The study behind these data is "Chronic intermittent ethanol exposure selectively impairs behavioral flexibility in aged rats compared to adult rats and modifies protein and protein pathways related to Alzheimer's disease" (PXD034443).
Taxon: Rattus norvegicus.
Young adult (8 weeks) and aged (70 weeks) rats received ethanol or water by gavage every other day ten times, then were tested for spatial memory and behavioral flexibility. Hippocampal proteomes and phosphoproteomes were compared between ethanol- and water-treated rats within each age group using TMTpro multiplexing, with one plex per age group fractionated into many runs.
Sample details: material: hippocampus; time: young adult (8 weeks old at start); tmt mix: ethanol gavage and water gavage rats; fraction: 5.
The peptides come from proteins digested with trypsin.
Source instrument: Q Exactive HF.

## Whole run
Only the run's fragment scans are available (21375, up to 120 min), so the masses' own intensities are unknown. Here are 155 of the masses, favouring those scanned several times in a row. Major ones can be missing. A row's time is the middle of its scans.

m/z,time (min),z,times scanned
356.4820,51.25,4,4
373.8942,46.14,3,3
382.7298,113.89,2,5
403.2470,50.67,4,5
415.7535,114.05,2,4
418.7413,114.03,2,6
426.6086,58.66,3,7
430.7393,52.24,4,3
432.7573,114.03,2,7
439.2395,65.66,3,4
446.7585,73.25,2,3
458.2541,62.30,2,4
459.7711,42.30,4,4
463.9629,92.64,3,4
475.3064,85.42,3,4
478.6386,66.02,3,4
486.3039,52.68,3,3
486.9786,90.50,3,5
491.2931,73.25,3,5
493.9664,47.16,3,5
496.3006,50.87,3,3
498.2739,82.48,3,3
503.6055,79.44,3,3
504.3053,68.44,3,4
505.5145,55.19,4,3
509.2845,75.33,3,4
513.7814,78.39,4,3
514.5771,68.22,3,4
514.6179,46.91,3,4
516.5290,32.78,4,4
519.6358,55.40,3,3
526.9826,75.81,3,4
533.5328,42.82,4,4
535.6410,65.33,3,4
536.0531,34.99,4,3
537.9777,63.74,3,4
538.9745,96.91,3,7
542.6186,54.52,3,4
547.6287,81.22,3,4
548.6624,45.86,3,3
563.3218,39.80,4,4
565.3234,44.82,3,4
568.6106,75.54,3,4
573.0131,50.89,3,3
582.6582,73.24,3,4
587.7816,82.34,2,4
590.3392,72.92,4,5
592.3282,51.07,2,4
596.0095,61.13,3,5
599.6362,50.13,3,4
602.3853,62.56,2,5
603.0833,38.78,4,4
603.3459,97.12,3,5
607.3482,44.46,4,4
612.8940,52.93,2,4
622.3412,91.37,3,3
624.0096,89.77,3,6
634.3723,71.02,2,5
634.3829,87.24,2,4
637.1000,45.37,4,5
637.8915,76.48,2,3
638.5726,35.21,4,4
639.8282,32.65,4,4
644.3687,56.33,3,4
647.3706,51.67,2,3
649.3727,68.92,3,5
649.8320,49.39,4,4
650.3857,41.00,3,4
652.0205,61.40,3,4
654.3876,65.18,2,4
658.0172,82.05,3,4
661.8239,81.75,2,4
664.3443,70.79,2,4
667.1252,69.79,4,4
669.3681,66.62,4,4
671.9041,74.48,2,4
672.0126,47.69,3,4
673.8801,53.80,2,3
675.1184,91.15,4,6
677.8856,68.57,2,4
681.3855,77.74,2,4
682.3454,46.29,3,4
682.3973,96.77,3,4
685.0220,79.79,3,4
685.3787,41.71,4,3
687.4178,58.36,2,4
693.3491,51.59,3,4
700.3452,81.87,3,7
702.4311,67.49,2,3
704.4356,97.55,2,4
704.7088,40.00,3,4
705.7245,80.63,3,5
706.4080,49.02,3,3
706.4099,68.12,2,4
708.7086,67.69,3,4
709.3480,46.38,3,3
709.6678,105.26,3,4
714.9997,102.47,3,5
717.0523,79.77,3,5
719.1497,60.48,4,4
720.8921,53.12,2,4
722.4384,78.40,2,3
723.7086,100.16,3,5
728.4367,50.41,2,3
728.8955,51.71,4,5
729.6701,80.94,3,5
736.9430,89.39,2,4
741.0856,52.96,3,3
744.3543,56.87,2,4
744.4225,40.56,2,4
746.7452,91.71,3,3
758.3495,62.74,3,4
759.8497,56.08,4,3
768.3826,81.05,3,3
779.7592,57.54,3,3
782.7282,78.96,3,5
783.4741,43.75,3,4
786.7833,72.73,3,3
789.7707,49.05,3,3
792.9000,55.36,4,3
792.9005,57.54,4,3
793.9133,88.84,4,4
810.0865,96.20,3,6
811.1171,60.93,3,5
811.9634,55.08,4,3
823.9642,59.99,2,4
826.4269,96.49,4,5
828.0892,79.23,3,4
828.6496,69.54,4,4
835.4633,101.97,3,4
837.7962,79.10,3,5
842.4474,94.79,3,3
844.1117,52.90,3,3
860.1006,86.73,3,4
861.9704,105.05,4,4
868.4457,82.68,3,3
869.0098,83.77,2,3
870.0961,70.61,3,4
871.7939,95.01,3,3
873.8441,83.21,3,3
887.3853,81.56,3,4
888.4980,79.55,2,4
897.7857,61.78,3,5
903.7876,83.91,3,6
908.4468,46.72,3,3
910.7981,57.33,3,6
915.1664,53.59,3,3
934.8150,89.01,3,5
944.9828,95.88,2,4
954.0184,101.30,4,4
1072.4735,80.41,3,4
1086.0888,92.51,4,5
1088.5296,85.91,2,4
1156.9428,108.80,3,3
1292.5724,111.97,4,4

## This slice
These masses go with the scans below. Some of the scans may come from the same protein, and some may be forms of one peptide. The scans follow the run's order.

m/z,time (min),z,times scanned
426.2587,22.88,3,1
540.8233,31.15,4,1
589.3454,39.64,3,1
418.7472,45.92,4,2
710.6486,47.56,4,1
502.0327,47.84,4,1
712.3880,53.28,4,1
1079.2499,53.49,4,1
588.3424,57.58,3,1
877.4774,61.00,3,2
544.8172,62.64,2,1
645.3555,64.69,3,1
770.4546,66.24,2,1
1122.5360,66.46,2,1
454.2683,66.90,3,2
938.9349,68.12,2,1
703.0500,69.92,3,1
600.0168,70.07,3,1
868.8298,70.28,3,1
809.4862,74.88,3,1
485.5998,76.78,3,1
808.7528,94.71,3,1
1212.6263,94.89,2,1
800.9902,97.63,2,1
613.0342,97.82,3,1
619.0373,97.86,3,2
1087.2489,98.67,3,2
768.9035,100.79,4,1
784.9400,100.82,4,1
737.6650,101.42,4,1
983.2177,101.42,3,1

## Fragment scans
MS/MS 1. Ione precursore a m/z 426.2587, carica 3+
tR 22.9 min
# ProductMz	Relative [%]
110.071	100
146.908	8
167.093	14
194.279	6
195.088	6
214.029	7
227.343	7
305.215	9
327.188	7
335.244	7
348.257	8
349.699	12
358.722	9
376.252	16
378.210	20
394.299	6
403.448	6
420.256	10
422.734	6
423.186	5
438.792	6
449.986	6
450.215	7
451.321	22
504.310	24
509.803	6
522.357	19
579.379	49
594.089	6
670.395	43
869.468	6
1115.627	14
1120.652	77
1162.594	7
Matched peaks: 451.321 y1 +K[TMTpro], 522.357 y2 +A, 579.379 y3 +G, 358.722 y4^2 +H, 376.252 b1 +[TMTpro]-A, 504.310 b2 +Q, 349.699 b4^2 +GH, 378.210 b5^2 +G, 348.257 a1, 420.256 precursor-18^3, 167.093 int(GH-28), 195.088 int(GH), 110.071 H immonium, 305.215 cleaved tag
Top hit: [TMTpro]-AQGHGAK[TMTpro]
Confidence in the match: 99%
Source protein: Very-long-chain (3R)-3-hydroxyacyl-CoA dehydratase (Hacd3, A6J5D7)

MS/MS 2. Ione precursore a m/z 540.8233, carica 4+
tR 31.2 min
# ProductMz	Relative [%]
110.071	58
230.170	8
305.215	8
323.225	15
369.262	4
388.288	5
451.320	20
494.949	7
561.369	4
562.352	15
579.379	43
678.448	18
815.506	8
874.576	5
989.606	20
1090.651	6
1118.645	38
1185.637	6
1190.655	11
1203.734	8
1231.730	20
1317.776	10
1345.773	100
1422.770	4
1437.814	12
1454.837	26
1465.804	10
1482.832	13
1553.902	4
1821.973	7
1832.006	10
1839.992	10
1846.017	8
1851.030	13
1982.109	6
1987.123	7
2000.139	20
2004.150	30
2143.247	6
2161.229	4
Matched peaks: 451.320 y1 +K[TMTpro], 579.379 y2 +Q, 678.448 y3 +V, 815.506 y4 +H, 369.262 b1^2 +[TMTpro]-K[TMTpro], 874.576 b2 +H, 989.606 b3 +D, 1118.645 b4 +E, 1231.730 b5 +I, 1345.773 b6 +N, 1482.832 b7 +H, 494.949 b7^3, 561.369 y2-18, 562.352 y2-17, 1465.804 b7-17, 1090.651 a4, 1203.734 a5, 1317.776 a6, 1454.837 a7, 110.071 H immonium, 305.215 cleaved tag
Top hit: [TMTpro]-K[TMTpro]HDEINHVQK[TMTpro]
Confidence in the match: 99%
Source protein: Histone acetyltransferase KAT8 (Kat8, Q5XI06)

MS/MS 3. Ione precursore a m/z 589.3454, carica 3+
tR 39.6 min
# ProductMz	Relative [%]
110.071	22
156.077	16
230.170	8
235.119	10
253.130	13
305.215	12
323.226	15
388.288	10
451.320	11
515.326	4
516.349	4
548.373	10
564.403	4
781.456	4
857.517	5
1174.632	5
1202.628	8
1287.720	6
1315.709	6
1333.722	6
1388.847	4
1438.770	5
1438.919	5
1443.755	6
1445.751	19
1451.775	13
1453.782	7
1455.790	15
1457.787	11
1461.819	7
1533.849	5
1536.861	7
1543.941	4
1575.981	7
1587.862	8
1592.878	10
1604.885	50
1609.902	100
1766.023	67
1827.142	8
Matched peaks: 451.320 y1 +K[TMTpro], 564.403 y2 +L, 781.456 y4 +GC[Carbamidomethyl], 857.517 b5, 1202.628 b8 +QGC[Carbamidomethyl], 1315.709 b9 +L, 515.326 b2-17, 1174.632 a8, 1287.720 a9, 1766.023 precursor, 305.215 cleaved tag
Top hit: [TMTpro]-ARPVEQGC[Carbamidomethyl]LK[TMTpro]
Confidence in the match: 90%
Source protein: non-specific serine/threonine protein kinase (Mast4, A0ABK0M1X8)

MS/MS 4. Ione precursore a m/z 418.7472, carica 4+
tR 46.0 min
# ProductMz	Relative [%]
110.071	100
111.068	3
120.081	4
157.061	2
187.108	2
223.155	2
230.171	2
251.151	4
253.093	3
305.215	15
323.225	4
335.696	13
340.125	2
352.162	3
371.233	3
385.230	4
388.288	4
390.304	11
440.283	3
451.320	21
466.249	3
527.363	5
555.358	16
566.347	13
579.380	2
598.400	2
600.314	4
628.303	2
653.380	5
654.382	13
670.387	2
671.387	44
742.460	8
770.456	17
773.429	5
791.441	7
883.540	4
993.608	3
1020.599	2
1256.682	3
Matched peaks: 451.320 y1 +K[TMTpro], 566.347 y2 +D, 653.380 y3 +S, 555.358 b2 +[TMTpro]-LH, 670.387 b3 +D, 335.696 b3^2, 385.230 b4^2 +V, 390.304 a1, 527.363 a2, 223.155 int(LH-28), 251.151 int(LH), 253.093 int(HD), 340.125 int(HSD), 352.162 int(HDV), 110.071 H immonium, 305.215 cleaved tag
Top hit: [TMTpro]-LHDVLHSDK[TMTpro]
Confidence in the match: 99%
Source protein: Cyclin-dependent kinase 5 (Cdk5, Q03114)

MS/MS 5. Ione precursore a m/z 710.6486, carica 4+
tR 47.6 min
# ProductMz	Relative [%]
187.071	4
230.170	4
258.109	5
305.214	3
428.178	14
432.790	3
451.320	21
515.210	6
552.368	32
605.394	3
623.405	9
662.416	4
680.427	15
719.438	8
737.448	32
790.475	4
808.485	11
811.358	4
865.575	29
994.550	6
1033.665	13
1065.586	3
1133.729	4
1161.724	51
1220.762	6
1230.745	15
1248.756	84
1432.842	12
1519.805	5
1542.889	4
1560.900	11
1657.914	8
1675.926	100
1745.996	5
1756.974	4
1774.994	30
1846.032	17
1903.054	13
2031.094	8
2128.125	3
Matched peaks: 451.320 y1 +K[TMTpro], 552.368 y2 +T, 623.405 y3 +A, 680.427 y4 +G, 737.448 y5 +G, 808.485 y6 +A, 994.550 y8 +GE, 1065.586 y9 +A, 865.575 b3 +[TMTpro]-AGK[TMTpro], 1033.665 b5 +PA, 1161.724 b6 +Q, 1248.756 b7 +S, 1432.842 b9 +PS, 1560.900 b10 +Q, 1675.926 b11 +D, 1774.994 b12 +V, 1846.032 b13 +A, 1903.054 b14 +G, 605.394 y3-18, 662.416 y4-18, 719.438 y5-18, 790.475 y6-18, 1230.745 b7-18, 1542.889 b10-18, 1657.914 b11-18, 1756.974 b12-18, 1133.729 a6, 1220.762 a7, 187.071 int(GE), 258.109 int(AGE), 428.178 int(PSQD), 305.214 cleaved tag
Top hit: [TMTpro]-AGK[TMTpro]PAQSPSQDVAGEAGGATK[TMTpro]
Confidence in the match: 99%
Source protein: Tyrosine-protein kinase (Q2PYT3)

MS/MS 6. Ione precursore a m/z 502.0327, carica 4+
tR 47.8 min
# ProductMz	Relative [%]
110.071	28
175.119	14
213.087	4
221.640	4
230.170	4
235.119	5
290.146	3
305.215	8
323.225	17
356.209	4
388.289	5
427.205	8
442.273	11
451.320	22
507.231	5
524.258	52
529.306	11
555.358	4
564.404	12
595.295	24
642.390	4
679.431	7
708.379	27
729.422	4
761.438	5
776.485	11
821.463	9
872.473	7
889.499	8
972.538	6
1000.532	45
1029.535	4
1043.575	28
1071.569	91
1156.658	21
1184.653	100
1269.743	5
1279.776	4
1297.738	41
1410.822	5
Matched peaks: 175.119 y1 +R, 290.146 y2 +D, 427.205 y3 +H, 524.258 y4 +P, 595.295 y5 +A, 708.379 y6 +L, 821.463 y7 +I, 872.473 b5, 1000.532 b6 +Q, 1071.569 b7 +A, 1184.653 b8 +L, 1297.738 b9 +I, 1410.822 b10 +L, 507.231 y4-17, 972.538 a6, 1043.575 a7, 1156.658 a8, 1269.743 a9, 235.119 int(PH), 110.071 H immonium, 305.215 cleaved tag
Top hit: [TMTpro]-RPC[Carbamidomethyl]PGQALILAPHDR
Confidence in the match: 99%
Source protein: Retinoic acid induced 1 (Rai1, A0A0G2K4G0)
Probably mixed in: [TMTpro]-HSLSPDLK[TMTpro], charge 3, m/z 502.30; its peaks: 451.320 y1, 529.306 b2, 564.404 y2, 642.390 b3, 679.431 y3, 729.422 b4, 776.485 y4

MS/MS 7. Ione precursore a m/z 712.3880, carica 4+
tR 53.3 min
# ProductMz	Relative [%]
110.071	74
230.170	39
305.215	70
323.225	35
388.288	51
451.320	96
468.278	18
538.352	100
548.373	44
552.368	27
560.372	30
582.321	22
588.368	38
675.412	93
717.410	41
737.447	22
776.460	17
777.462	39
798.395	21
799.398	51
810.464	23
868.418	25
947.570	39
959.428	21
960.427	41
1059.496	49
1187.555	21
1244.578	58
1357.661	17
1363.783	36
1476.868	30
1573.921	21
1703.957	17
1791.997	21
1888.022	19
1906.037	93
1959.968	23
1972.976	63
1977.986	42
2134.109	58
Matched peaks: 451.320 y1 +K[TMTpro], 552.368 y2 +T, 810.464 y5 +GSN, 1363.783 b6, 1476.868 b7 +I, 1573.921 b8 +P, 1791.997 b10 +MS, 1906.037 b11 +N, 798.395 y12-17^2, 1888.022 b11-18, 305.215 cleaved tag
Top hit: [TMTpro]-K[TMTpro]PDREEIPMSNMGSNTK[TMTpro]
Confidence in the match: 99%
Source protein: Catenin delta 1 (Ctnnd1, A0ABK0LIE1)

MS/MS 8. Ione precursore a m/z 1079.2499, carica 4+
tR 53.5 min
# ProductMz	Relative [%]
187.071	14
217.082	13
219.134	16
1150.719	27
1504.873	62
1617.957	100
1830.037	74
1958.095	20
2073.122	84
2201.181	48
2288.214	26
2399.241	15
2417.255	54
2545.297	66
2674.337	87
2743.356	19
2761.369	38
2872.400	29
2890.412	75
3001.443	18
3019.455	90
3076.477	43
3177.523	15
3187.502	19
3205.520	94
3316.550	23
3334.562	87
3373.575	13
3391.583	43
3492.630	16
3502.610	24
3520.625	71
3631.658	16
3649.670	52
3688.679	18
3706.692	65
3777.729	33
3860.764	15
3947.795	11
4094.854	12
Matched peaks: 219.134 y2 +VT, 1150.719 b4, 1504.873 b7 +PQE, 1617.957 b8 +L, 1830.037 b10 +PD, 1958.095 b11 +Q, 2073.122 b12 +D, 2201.181 b13 +Q, 2288.214 b14 +S, 2417.255 b15 +E, 2399.241 b15-18
Top hit: [TMTpro]-RQEK[TMTpro]PQELPDQDQSEEESEEGEEGEEGATSEVT
Confidence in the match: 90%
Source protein: Secretogranin-1 (Chgb, O35314)

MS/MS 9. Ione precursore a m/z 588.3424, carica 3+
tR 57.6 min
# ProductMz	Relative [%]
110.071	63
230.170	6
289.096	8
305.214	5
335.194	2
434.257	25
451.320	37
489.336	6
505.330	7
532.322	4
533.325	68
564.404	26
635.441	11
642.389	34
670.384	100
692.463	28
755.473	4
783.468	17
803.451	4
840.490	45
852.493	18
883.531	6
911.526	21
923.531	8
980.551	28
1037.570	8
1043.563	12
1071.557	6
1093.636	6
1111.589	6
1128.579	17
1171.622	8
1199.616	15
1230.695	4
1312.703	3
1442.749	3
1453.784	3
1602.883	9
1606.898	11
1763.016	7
Matched peaks: 451.320 y1 +K[TMTpro], 564.404 y2 +L, 635.441 y3 +A, 692.463 y4 +G, 852.493 y5 +C[Carbamidomethyl], 923.531 y6 +A, 980.551 y7 +G, 1093.636 y8 +L, 1230.695 y9 +H, 434.257 b1 +[TMTpro]-E, 533.325 b2 +V, 670.384 b3 +H, 783.468 b4 +L, 840.490 b5 +G, 911.526 b6 +A, 1071.557 b7 +C[Carbamidomethyl], 1128.579 b8 +G, 1199.616 b9 +A, 1312.703 b10 +L, 505.330 a2, 642.389 a3, 755.473 a4, 883.531 a6, 1043.563 a7, 1171.622 a9, 1763.016 precursor, 289.096 int(GAC[Carbamidomethyl]), 110.071 H immonium, 305.214 cleaved tag
Top hit: [TMTpro]-EVHLGAC[Carbamidomethyl]GALK[TMTpro]
Confidence in the match: 99%
Source protein: Catenin delta 1 (Ctnnd1, A0ABK0LIE1)

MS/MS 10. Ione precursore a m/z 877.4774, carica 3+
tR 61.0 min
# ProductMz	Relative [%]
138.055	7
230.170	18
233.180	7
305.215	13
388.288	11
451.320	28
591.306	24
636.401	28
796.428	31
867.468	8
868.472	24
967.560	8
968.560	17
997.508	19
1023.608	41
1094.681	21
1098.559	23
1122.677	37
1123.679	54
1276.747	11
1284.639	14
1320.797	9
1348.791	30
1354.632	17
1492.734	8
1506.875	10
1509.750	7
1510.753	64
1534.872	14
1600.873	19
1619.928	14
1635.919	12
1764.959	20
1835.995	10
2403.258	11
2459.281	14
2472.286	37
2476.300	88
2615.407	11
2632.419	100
Matched peaks: 451.320 y1 +K[TMTpro], 636.401 y3 +GQ, 796.428 y4 +C[Carbamidomethyl], 867.468 y5 +A, 591.306 b3 +[TMTpro]-GND, 1023.608 b4 +K[TMTpro], 1122.677 b5 +V, 1276.747 b7 +PG, 1094.681 a5, 305.215 cleaved tag
Top hit: [TMTpro]-GNDK[TMTpro]VPGAWTEAC[Carbamidomethyl]GQK[TMTpro]
Confidence in the match: 99%
Source protein: Cytosolic 10-formyltetrahydrofolate dehydrogenase (Aldh1l1, P28037)

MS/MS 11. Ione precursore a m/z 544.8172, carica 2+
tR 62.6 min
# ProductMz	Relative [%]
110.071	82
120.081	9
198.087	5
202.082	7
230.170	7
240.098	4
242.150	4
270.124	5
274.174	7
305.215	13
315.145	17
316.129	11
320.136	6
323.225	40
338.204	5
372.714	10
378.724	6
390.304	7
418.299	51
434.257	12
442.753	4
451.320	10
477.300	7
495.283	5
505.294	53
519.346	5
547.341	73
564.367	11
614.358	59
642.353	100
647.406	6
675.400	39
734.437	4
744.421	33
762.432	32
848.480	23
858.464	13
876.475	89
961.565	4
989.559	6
Matched peaks: no ion series assigned
Top hit: unknown

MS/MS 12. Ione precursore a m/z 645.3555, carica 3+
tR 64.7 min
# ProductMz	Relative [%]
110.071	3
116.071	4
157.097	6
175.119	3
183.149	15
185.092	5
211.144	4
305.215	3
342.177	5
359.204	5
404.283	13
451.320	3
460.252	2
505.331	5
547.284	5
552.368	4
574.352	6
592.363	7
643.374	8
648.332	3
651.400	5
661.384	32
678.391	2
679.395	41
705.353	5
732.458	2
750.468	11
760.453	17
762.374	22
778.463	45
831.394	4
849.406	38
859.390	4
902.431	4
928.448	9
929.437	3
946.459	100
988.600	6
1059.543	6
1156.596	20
Matched peaks: 175.119 y1 +R, 359.204 y3 +PS, 460.252 y4 +T, 547.284 y5 +S, 648.332 y6 +T, 705.353 y7 +G, 762.374 y8 +G, 849.406 y9 +S, 946.459 y10 +P, 1059.543 y11 +L, 1156.596 y12 +P, 404.283 b1 +[TMTpro]-V, 505.331 b2 +T, 592.363 b3 +S, 679.395 b4 +S, 778.463 b5 +V, 988.600 b7 +PL, 342.177 y3-17, 831.394 y9-18, 928.448 y10-18, 929.437 y10-17, 574.352 b3-18, 661.384 b4-18, 760.453 b5-18, 651.400 a4, 750.468 a5, 157.097 int(PS-28), 183.149 int(PL-28), 185.092 int(PS), 211.144 int(PL), 305.215 cleaved tag
Top hit: [TMTpro]-VTSSVPLPSGGTSTPSR
Confidence in the match: 99%
Source protein: Sorting nexin-17 (Snx17, Q6AYS6)

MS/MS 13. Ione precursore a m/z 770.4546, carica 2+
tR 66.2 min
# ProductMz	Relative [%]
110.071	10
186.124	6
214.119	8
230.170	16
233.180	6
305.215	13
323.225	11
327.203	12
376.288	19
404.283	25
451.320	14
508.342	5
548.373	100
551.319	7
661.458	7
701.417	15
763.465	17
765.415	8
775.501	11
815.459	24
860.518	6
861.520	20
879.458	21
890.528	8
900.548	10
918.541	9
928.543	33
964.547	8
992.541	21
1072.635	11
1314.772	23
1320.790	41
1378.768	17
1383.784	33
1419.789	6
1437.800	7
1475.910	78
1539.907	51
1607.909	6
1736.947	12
Matched peaks: 451.320 y1 +K[TMTpro], 548.373 y2 +P, 661.458 y3 +I, 775.501 y4 +N, 890.528 y5 +D, 404.283 b1 +[TMTpro]-V, 551.319 b2 +M[Oxidation], 765.415 b4 +VD, 879.458 b5 +N, 992.541 b6 +I, 1072.635 y7-64, 701.417 b4-64, 815.459 b5-64, 928.543 b6-64, 376.288 a1, 964.547 a6, 1539.907 precursor, 305.215 cleaved tag
Top hit: [TMTpro]-VM[Oxidation]VDNIPK[TMTpro]
Confidence in the match: 99%
Source protein: Exocyst complex component (Exoc6b, A0ABK0M2U2)

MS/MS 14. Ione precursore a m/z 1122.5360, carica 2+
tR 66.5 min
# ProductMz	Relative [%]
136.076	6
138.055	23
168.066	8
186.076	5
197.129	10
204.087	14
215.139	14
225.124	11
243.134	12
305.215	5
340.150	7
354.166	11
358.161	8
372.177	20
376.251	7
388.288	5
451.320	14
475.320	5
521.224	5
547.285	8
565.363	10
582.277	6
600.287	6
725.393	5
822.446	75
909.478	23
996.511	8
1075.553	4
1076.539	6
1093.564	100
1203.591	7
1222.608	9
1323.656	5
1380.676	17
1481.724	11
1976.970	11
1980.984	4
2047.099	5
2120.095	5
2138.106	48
Matched peaks: no ion series assigned
Top hit: none found

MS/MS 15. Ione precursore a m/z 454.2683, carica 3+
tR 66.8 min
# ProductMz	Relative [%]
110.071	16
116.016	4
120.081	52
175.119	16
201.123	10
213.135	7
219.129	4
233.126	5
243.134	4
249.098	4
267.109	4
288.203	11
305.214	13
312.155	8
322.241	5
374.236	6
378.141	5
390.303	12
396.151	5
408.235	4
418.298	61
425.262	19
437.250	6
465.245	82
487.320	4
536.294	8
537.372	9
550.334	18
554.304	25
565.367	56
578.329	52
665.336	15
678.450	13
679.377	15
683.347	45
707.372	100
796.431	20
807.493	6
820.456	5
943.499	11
Matched peaks: 175.119 y1 +R, 288.203 y2 +I, 425.262 y3 +H, 213.135 y3^2, 554.304 y4 +E, 683.347 y5 +E, 796.431 y6 +L, 943.499 y7 +F, 418.298 b1 +[TMTpro]-L, 565.367 b2 +F, 678.450 b3 +L, 807.493 b4 +E, 408.235 y3-17, 536.294 y4-18, 665.336 y5-18, 390.303 a1, 537.372 a2, 243.134 int(LE), 249.098 int(EH-18), 267.109 int(EH), 378.141 int(EEH-18), 396.151 int(EEH), 110.071 H immonium, 120.081 F immonium, 305.214 cleaved tag
Top hit: [TMTpro]-LFLEEHIR
Confidence in the match: 99%
Source protein: Protein FAM81A (Fam81a, D4A7T8)

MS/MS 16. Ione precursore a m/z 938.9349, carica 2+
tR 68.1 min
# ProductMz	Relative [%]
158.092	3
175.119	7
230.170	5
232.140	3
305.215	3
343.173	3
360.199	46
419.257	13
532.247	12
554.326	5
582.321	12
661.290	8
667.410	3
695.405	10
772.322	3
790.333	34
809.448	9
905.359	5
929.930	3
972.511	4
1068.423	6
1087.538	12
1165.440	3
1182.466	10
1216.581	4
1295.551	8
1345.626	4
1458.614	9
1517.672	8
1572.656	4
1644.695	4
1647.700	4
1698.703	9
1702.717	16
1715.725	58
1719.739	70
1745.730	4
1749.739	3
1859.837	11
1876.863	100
Matched peaks: 175.119 y1 +R, 232.140 y2 +G, 360.199 y3 +Q, 532.247 y5 +GD, 661.290 y6 +E, 790.333 y7 +E, 905.359 y8 +D, 1068.423 y9 +Y, 1182.466 y10 +N, 1295.551 y11 +L, 1458.614 y12 +Y, 419.257 b1 +[TMTpro]-N, 582.321 b2 +Y, 695.405 b3 +L, 809.448 b4 +N, 972.511 b5 +Y, 1087.538 b6 +D, 1216.581 b7 +E, 1345.626 b8 +E, 1517.672 b10 +GD, 158.092 y1-17, 343.173 y3-17, 772.322 y7-18, 1165.440 y10-17, 554.326 a2, 667.410 a3, 929.930 precursor-18^2, 1876.863 precursor, 305.215 cleaved tag
Top hit: [TMTpro]-NYLNYDEEGDQGR
Confidence in the match: 99%
Source protein: Secretogranin-1 (Chgb, O35314)

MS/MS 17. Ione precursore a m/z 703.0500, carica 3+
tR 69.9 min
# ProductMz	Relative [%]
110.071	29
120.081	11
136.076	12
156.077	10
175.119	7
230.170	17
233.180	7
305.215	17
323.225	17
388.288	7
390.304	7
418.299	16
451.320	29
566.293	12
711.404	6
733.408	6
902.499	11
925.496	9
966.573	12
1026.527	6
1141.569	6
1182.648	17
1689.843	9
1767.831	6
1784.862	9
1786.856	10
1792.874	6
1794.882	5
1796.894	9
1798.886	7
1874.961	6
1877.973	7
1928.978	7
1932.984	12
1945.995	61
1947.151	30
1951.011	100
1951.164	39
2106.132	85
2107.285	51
Matched peaks: 451.320 y1 +K[TMTpro], 711.404 y3 +EM, 966.573 y5 +RV, 1182.648 y7 +TD, 1689.843 y12, 418.299 b1 +[TMTpro]-L, 925.496 b6, 1141.569 b8 +TD, 390.304 a1, 120.081 F immonium, 305.215 cleaved tag
Top hit: [TMTpro]-LGFTSDTDRVEMK[TMTpro]
Confidence in the match: 99%
Source protein: Ankyrin 1 (Ank1, A0ABK0LZJ1)

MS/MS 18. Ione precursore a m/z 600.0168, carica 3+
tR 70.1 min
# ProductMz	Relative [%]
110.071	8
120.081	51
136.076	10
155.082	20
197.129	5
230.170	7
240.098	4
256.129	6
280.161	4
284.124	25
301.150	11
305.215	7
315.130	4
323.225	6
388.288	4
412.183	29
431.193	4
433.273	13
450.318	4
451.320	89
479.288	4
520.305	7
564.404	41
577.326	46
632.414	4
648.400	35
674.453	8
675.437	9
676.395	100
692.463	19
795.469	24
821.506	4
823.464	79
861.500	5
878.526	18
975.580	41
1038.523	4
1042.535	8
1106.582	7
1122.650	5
Matched peaks: 451.320 y1 +K[TMTpro], 564.404 y2 +I, 692.463 y3 +Q, 821.506 y4 +E, 878.526 y5 +G, 975.580 y6 +P, 1122.650 y7 +F, 433.273 b1 +[TMTpro]-Q, 520.305 b2 +S, 577.326 b3 +G, 676.395 b4 +V, 823.464 b5 +F, 1106.582 b8 +PGE, 674.453 y3-18, 675.437 y3-17, 861.500 y5-17, 479.288 y6-18^2, 648.400 a4, 795.469 a5, 155.082 int(PG), 284.124 int(PGE), 315.130 int(GEQ), 412.183 int(PGEQ), 431.193 int(FPGE), 120.081 F immonium, 305.215 cleaved tag
Top hit: [TMTpro]-QSGVFPGEQIK[TMTpro]
Confidence in the match: 99%
Source protein: 1-acylglycerol-3-phosphate O-acyltransferase 3 (Predicted), isoform CRA_b (Agpat3, A6JK33)

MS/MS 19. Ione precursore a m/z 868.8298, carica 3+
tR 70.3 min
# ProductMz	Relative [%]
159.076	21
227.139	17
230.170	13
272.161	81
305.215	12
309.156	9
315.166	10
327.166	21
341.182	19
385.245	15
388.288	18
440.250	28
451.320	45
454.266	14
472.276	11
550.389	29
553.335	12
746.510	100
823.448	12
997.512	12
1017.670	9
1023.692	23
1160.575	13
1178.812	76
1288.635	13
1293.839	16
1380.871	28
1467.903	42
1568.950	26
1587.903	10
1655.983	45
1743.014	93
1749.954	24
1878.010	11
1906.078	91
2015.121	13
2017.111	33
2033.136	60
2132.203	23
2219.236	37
Matched peaks: 451.320 y1 +K[TMTpro], 550.389 y2 +V, 746.510 y4 +PV, 1178.812 y5 +K[TMTpro], 1293.839 y6 +D, 1380.871 y7 +S, 1467.903 y8 +S, 1568.950 y9 +T, 1655.983 y10 +S, 1743.014 y11 +S, 1906.078 y12 +Y, 159.076 b2 +SA, 272.161 b3 +L, 385.245 b4 +L, 472.276 b5 +S, 2017.111 y13-17, 454.266 b5-18, 553.335 b6-18, 315.166 int(SVQ), 305.215 cleaved tag
Top hit: SALLSVQYSSTSSDK[TMTpro]PVVK[TMTpro]
Confidence in the match: 99%
Source protein: Hepatic and glial cell adhesion molecule (Hepacam, A0A8I6B3X3)

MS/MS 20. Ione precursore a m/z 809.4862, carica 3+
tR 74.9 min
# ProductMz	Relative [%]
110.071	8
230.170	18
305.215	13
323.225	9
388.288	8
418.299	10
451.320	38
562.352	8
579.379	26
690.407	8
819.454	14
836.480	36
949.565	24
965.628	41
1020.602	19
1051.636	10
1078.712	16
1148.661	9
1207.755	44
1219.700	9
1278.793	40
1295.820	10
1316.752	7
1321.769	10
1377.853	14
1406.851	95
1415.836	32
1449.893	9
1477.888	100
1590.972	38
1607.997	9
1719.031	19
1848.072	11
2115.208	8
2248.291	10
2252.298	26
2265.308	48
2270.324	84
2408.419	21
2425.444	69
Matched peaks: 451.320 y1 +K[TMTpro], 579.379 y2 +Q, 836.480 y4 +QE, 949.565 y5 +L, 1020.602 y6 +A, 1148.661 y7 +Q, 1219.700 y8 +A, 418.299 b1 +[TMTpro]-I, 965.628 b3 +K[TMTpro]D, 1078.712 b4 +I, 1207.755 b5 +E, 1278.793 b6 +A, 1406.851 b7 +Q, 1477.888 b8 +A, 1590.972 b9 +L, 1719.031 b10 +Q, 1848.072 b11 +E, 562.352 y2-17, 690.407 y3-18, 819.454 y4-17, 1449.893 a8, 305.215 cleaved tag
Top hit: [TMTpro]-IK[TMTpro]DIEAQALQEQK[TMTpro]
Confidence in the match: 99%
Source protein: Ankyrin 1 (Ank1, A0ABK0LZJ1)

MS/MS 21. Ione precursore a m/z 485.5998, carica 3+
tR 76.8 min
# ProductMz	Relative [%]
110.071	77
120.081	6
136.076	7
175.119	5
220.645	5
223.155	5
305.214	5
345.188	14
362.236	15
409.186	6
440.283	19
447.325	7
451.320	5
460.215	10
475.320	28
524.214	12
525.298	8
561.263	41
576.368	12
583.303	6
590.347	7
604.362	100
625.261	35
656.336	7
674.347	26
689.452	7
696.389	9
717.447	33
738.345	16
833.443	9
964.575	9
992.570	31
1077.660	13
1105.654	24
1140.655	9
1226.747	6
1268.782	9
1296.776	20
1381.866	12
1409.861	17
Matched peaks: 175.119 y1 +R, 409.186 y3 +M[Oxidation]S, 524.214 y4 +D, 625.261 y5 +T, 738.345 y6 +L, 362.236 b1 +[TMTpro]-G, 475.320 b2 +L, 604.362 b3 +E, 717.447 b4 +I, 345.188 y3-64, 460.215 y4-64, 561.263 y5-64, 674.347 y6-64, 447.325 a2, 576.368 a3, 689.452 a4, 305.214 cleaved tag
Top hit: [TMTpro]-GLEILTDM[Oxidation]SR
Confidence in the match: 99%
Source protein: T-complex protein 1 subunit delta (Cct4, Q7TPB1)

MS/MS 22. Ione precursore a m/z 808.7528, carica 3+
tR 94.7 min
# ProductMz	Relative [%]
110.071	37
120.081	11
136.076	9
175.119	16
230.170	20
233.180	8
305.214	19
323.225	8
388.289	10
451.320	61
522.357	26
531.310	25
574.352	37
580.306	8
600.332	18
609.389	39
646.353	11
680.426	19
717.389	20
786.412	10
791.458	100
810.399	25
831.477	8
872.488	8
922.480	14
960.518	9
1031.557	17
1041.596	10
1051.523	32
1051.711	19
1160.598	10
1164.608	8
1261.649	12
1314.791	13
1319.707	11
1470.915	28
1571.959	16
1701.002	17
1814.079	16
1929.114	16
Matched peaks: 175.119 y1 +R, 646.353 y6, 717.389 y7 +A, 580.306 y11^2, 922.480 b7, 1051.523 b8 +E, 1164.608 b9 +L, 305.214 cleaved tag
Top hit: [TMTpro]-GSASSDLELTEAELATAEAVR
Confidence in the match: 90%
Source protein: Cytosolic 10-formyltetrahydrofolate dehydrogenase (Aldh1l1, P28037)

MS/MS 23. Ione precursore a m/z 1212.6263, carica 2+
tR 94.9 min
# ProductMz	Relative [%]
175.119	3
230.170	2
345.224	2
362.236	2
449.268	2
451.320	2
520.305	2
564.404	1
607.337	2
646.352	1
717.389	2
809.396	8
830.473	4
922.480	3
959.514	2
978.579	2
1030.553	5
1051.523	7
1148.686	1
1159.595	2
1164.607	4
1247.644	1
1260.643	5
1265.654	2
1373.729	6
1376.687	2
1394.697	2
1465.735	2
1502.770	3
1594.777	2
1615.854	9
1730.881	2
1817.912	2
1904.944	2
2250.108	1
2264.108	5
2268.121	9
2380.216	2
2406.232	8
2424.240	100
Same neutral mass as scan 22, in a different charge state and at about the same time. Recurring here: that scan's b7, b8, b9, y1, y6 and y7.
Matched peaks: 175.119 y1 +R, 345.224 y3 +AV, 646.352 y6 +TAE, 717.389 y7 +A, 830.473 y8 +L, 959.514 y9 +E, 1030.553 y10 +A, 1159.595 y11 +E, 1260.643 y12 +T, 1373.729 y13 +L, 1502.770 y14 +E, 1615.854 y15 +L, 1730.881 y16 +D, 1817.912 y17 +S, 1904.944 y18 +S, 362.236 b1 +[TMTpro]-G, 449.268 b2 +S, 520.305 b3 +A, 607.337 b4 +S, 809.396 b6 +SD, 922.480 b7 +L, 1051.523 b8 +E, 1164.607 b9 +L, 1265.654 b10 +T, 1394.697 b11 +E, 1465.735 b12 +A, 1594.777 b13 +E, 1247.644 b10-18, 1376.687 b11-18, 2424.240 precursor
Top hit: [TMTpro]-GSASSDLELTEAELATAEAVR
Confidence in the match: 99%
Source protein: Cytosolic 10-formyltetrahydrofolate dehydrogenase (Aldh1l1, P28037)

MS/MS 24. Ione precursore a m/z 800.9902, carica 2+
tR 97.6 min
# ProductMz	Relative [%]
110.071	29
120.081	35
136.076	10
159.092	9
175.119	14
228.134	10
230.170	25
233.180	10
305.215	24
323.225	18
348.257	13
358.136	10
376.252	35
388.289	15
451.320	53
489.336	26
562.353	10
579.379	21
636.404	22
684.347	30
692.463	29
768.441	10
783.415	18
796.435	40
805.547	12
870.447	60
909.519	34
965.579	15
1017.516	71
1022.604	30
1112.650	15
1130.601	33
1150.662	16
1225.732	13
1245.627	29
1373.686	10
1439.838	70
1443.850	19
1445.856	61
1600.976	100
Matched peaks: 451.320 y1 +K[TMTpro], 579.379 y2 +Q, 692.463 y3 +L, 805.547 y4 +I, 965.579 y5 +C[Carbamidomethyl], 1112.650 y6 +F, 1225.732 y7 +L, 376.252 b1 +[TMTpro]-A, 489.336 b2 +L, 636.404 b3 +F, 796.435 b4 +C[Carbamidomethyl], 909.519 b5 +I, 1022.604 b6 +L, 1150.662 b7 +Q, 562.353 y2-17, 348.257 a1, 768.441 a4, 1600.976 precursor, 120.081 F immonium, 305.215 cleaved tag
Top hit: [TMTpro]-ALFC[Carbamidomethyl]ILQK[TMTpro]
Confidence in the match: 99%
Source protein: Gasdermin E (Gsdme, F1MAG0)

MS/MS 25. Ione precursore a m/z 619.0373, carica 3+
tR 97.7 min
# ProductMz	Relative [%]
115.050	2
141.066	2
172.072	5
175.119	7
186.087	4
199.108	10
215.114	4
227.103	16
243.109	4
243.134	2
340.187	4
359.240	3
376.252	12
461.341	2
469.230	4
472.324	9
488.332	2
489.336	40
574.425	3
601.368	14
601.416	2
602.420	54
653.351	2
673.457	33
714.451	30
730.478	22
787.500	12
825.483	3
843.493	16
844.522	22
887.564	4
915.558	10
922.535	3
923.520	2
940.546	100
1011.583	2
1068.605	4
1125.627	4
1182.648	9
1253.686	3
Matched peaks: 175.119 y1 +R, 359.240 y3 +AL, 472.324 y4 +L, 601.368 y5 +E, 714.451 y6 +I, 843.493 y7 +E, 940.546 y8 +P, 1011.583 y9 +A, 1068.605 y10 +G, 1125.627 y11 +G, 1182.648 y12 +G, 1253.686 y13 +A, 376.252 b1 +[TMTpro]-A, 489.336 b2 +L, 602.420 b3 +I, 673.457 b4 +A, 730.478 b5 +G, 787.500 b6 +G, 844.522 b7 +G, 915.558 b8 +A, 825.483 y7-18, 922.535 y8-18, 923.520 y8-17, 461.341 a2, 574.425 a3, 887.564 a8, 115.050 int(GG), 172.072 int(GGG), 186.087 int(AGG), 199.108 int(PE-28), 227.103 int(PE), 243.109 int(AGGG), 243.134 int(EI), 340.187 int(PEI), 469.230 int(PEIE), 653.351 int(PEIELA)
Top hit: [TMTpro]-ALIAGGGAPEIELALR
Confidence in the match: 99%
Source protein: T-complex protein 1 subunit delta (Cct4, Q7TPB1)

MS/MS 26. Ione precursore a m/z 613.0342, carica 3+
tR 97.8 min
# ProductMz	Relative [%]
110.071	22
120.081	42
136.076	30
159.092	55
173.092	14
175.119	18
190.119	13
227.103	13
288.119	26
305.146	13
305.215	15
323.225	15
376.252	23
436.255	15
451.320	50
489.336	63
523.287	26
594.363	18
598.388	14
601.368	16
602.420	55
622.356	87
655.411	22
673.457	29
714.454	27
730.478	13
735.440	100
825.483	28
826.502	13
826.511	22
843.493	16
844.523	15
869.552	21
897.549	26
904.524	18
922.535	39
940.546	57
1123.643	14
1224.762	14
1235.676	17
Matched peaks: no ion series assigned
Top hit: unassigned

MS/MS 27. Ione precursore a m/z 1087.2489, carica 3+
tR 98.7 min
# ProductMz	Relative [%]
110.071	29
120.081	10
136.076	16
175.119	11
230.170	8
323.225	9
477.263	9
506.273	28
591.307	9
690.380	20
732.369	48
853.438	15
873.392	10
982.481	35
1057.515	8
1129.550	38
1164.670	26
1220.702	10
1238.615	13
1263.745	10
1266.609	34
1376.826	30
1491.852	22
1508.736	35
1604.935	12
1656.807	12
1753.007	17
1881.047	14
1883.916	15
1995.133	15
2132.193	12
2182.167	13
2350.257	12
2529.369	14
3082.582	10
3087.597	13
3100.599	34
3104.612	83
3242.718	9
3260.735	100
Matched peaks: 175.119 y1 +R, 506.273 y4 +PAY, 732.369 y6 +PE, 1164.670 y7 +K[TMTpro], 1263.745 y8 +V, 1376.826 y9 +L, 1491.852 y10 +D, 1604.935 y11 +L, 1881.047 y13 +EF, 477.263 b2 +[TMTpro]-GD, 591.307 b3 +N, 690.380 b4 +V, 853.438 b5 +Y, 982.481 b6 +E, 1129.550 b7 +F, 1266.609 b8 +H, 1508.736 b10 +LE, 1883.916 b13 +FLD, 1238.615 a8, 110.071 H immonium, 120.081 F immonium, 136.076 Y immonium
Top hit: [TMTpro]-GDNVYEFHLEFLDLVK[TMTpro]PEPAYR
Confidence in the match: 99%
Source protein: Very-long-chain (3R)-3-hydroxyacyl-CoA dehydratase (Hacd3, A6J5D7)

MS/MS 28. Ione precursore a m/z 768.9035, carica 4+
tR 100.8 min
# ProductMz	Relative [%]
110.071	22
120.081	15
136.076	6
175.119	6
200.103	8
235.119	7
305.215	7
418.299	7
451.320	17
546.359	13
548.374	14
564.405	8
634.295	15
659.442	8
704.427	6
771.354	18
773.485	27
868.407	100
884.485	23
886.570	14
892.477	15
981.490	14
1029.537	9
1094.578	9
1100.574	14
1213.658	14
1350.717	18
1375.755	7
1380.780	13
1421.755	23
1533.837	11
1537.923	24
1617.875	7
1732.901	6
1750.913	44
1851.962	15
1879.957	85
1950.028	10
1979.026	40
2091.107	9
Matched peaks: 175.119 y1 +R, 634.295 y5, 771.354 y6 +H, 868.407 y7 +P, 981.490 y8 +I, 1094.578 y9 +I, 892.477 b5, 1029.537 b6 +H, 1100.574 b7 +A, 1213.658 b8 +L, 1350.717 b9 +H, 1421.755 b10 +A, 1750.913 b13 +LTD, 1879.957 b14 +E, 1979.026 b15 +V, 1617.875 b12-18, 1732.901 b13-18, 1851.962 a14, 235.119 int(PH), 110.071 H immonium, 305.215 cleaved tag
Top hit: [TMTpro]-MEIVDHALHALTDEVIIPHSGWER
Confidence in the match: 99%
Source protein: Catenin delta 1 (Ctnnd1, A0ABK0LIE1)

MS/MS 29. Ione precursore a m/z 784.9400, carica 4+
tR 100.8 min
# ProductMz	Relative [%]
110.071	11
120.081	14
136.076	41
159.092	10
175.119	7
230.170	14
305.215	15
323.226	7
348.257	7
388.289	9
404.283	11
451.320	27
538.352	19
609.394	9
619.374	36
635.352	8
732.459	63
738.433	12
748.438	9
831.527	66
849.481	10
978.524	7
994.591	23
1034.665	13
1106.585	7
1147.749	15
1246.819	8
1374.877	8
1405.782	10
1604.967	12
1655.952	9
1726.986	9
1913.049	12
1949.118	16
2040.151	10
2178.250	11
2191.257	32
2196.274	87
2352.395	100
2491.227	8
Matched peaks: 451.320 y1 +K[TMTpro], 538.352 y2 +S, 609.394 y3 +A, 738.433 y4 +E, 1655.952 y9, 1726.986 y10 +A, 1913.049 y12 +DA, 619.374 b4, 732.459 b5 +I, 831.527 b6 +V, 994.591 b7 +Y, 136.076 Y immonium, 305.215 cleaved tag
Top hit: [TMTpro]-GVSAIVYMVDAADQEK[TMTpro]IEASK[TMTpro]
Confidence in the match: 98%
Source protein: Similar to ADP-ribosylation factor-like 10B (Predicted) (Arl8a, A6ICE2)

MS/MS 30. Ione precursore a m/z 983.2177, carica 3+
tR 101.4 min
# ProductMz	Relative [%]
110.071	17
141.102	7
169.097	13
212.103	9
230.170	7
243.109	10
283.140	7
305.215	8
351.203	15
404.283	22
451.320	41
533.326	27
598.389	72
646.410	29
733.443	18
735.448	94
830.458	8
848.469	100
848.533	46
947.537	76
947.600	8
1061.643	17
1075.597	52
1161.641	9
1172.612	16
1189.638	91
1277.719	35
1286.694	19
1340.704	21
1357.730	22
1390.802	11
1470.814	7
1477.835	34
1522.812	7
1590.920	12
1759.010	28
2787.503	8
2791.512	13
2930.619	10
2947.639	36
Matched peaks: 451.320 y1 +K[TMTpro], 598.389 y2 +F, 735.448 y3 +H, 848.533 y4 +L, 947.600 y5 +V, 1061.643 y6 +N, 1277.719 y8 +SE, 1390.802 y9 +I, 1477.835 y10 +S, 1590.920 y11 +I, 1759.010 y13 +PA, 404.283 b1 +[TMTpro]-V, 533.326 b2 +E, 646.410 b3 +L, 733.443 b4 +S, 848.469 b5 +D, 947.537 b6 +V, 1075.597 b7 +Q, 1189.638 b8 +N, 1286.694 b9 +P, 1357.730 b10 +A, 1470.814 b11 +I, 830.458 b5-18, 1172.612 b8-17, 1340.704 b10-17, 1161.641 a8, 2947.639 precursor, 141.102 int(PA-28), 169.097 int(PA), 212.103 int(NP), 243.109 int(QN), 283.140 int(NPA), 110.071 H immonium, 305.215 cleaved tag
Top hit: [TMTpro]-VELSDVQNPAISISENVLHFK[TMTpro]
Confidence in the match: 99%
Source protein: Very-long-chain (3R)-3-hydroxyacyl-CoA dehydratase (Hacd3, A6J5D7)

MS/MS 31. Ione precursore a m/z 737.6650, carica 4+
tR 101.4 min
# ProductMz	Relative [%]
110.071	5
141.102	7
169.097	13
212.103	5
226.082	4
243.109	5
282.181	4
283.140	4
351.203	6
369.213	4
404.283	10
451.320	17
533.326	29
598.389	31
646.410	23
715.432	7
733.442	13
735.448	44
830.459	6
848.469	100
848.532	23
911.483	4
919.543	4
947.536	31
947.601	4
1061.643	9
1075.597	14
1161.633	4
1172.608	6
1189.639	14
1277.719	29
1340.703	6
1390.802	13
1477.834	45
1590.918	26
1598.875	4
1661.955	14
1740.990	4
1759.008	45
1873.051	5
Same neutral mass as scan 30, in a different charge state and at about the same time. The peaks in common include scan 30's y4, y5, y6, y8, y9, y10, y11 and y13.
Matched peaks: 451.320 y1 +K[TMTpro], 598.389 y2 +F, 735.448 y3 +H, 848.532 y4 +L, 947.601 y5 +V, 1061.643 y6 +N, 1277.719 y8 +SE, 1390.802 y9 +I, 1477.834 y10 +S, 1590.918 y11 +I, 1661.955 y12 +A, 1759.008 y13 +P, 1873.051 y14 +N, 404.283 b1 +[TMTpro]-V, 533.326 b2 +E, 646.410 b3 +L, 733.442 b4 +S, 848.469 b5 +D, 947.536 b6 +V, 1075.597 b7 +Q, 1189.639 b8 +N, 1740.990 y13-18, 715.432 b4-18, 830.459 b5-18, 1172.608 b8-17, 1340.703 b10-17, 919.543 a6, 141.102 int(PA-28), 169.097 int(PA), 212.103 int(NP), 243.109 int(QN), 282.181 int(PAI), 283.140 int(NPA), 369.213 int(PAIS), 110.071 H immonium
Top hit: [TMTpro]-VELSDVQNPAISISENVLHFK[TMTpro]
Confidence in the match: 99%
Source protein: Very-long-chain (3R)-3-hydroxyacyl-CoA dehydratase (Hacd3, A6J5D7)

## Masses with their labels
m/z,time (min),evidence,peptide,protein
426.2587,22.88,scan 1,[TMTpro]-AQGHGAK[TMTpro],Hacd3
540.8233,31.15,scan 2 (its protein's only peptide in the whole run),[TMTpro]-K[TMTpro]HDEINHVQK[TMTpro],Kat8 (rests on one peptide)
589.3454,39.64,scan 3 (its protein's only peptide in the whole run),[TMTpro]-ARPVEQGC[Carbamidomethyl]LK[TMTpro],Mast4 (rests on one peptide)
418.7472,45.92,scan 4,[TMTpro]-LHDVLHSDK[TMTpro],Cdk5
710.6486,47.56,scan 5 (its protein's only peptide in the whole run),[TMTpro]-AGK[TMTpro]PAQSPSQDVAGEAGGATK[TMTpro],Tyrosine-protein kinase (Q2PYT3) (rests on one peptide)
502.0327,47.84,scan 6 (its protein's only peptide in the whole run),[TMTpro]-RPC[Carbamidomethyl]PGQALILAPHDR,Rai1 (rests on one peptide)
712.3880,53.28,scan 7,[TMTpro]-K[TMTpro]PDREEIPMSNMGSNTK[TMTpro],Ctnnd1
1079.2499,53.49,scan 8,[TMTpro]-RQEK[TMTpro]PQELPDQDQSEEESEEGEEGEEGATSEVT,Chgb
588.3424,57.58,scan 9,[TMTpro]-EVHLGAC[Carbamidomethyl]GALK[TMTpro],Ctnnd1
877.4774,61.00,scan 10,[TMTpro]-GNDK[TMTpro]VPGAWTEAC[Carbamidomethyl]GQK[TMTpro],Aldh1l1
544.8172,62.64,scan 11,no label,-
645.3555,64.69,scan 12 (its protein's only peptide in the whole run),[TMTpro]-VTSSVPLPSGGTSTPSR,Snx17 (rests on one peptide)
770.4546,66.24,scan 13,[TMTpro]-VM[Oxidation]VDNIPK[TMTpro],Exoc6b
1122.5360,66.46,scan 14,no label,-
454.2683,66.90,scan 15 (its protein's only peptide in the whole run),[TMTpro]-LFLEEHIR,Fam81a (rests on one peptide)
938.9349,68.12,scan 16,[TMTpro]-NYLNYDEEGDQGR,Chgb
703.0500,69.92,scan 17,[TMTpro]-LGFTSDTDRVEMK[TMTpro],Ank1
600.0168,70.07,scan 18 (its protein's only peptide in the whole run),[TMTpro]-QSGVFPGEQIK[TMTpro],Agpat3 (rests on one peptide)
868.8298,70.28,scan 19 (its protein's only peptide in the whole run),SALLSVQYSSTSSDK[TMTpro]PVVK[TMTpro],Hepacam (rests on one peptide)
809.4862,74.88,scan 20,[TMTpro]-IK[TMTpro]DIEAQALQEQK[TMTpro],Ank1
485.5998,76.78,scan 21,[TMTpro]-GLEILTDM[Oxidation]SR,Cct4
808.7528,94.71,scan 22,[TMTpro]-GSASSDLELTEAELATAEAVR,Aldh1l1
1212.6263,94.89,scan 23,[TMTpro]-GSASSDLELTEAELATAEAVR,Aldh1l1
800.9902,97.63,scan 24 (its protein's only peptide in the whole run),[TMTpro]-ALFC[Carbamidomethyl]ILQK[TMTpro],Gsdme (rests on one peptide)
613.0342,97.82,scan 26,no label,-
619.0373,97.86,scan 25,[TMTpro]-ALIAGGGAPEIELALR,Cct4
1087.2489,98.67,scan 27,[TMTpro]-GDNVYEFHLEFLDLVK[TMTpro]PEPAYR,Hacd3
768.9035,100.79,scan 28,[TMTpro]-MEIVDHALHALTDEVIIPHSGWER,Ctnnd1
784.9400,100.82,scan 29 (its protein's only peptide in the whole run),[TMTpro]-GVSAIVYMVDAADQEK[TMTpro]IEASK[TMTpro],Arl8a (rests on one peptide)
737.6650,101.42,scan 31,[TMTpro]-VELSDVQNPAISISENVLHFK[TMTpro],Hacd3
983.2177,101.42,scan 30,[TMTpro]-VELSDVQNPAISISENVLHFK[TMTpro],Hacd3

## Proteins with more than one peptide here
- Scans 1, 27, 30 and 31: 3 peptides of Very-long-chain (3R)-3-hydroxyacyl-CoA dehydratase (Hacd3, A6J5D7). These scans cover residues 23-72 of its 362 residues.
- Scans 7, 9 and 28: 3 peptides of Catenin delta 1 (Ctnnd1, A0ABK0LIE1). These scans cover residues 423-433, 487-510 and 882-898 of its 967 residues.
- Scans 8 and 16: 2 peptides of Secretogranin-1 (Chgb, O35314). These scans cover residues 242-274 and 465-477 of its 675 residues.
- Scans 10, 22 and 23: 2 peptides of Cytosolic 10-formyltetrahydrofolate dehydrogenase (Aldh1l1, P28037). These scans cover residues 226-241 and 308-328 of its 902 residues.
- Scans 17 and 20: 2 peptides of Ankyrin 1 (Ank1, A0ABK0LZJ1). These scans cover residues 11-23 and 1435-1447 of its 1907 residues.
- Scans 21 and 25: 2 peptides of T-complex protein 1 subunit delta (Cct4, Q7TPB1). These scans cover residues 144-153 and 420-435 of its 539 residues.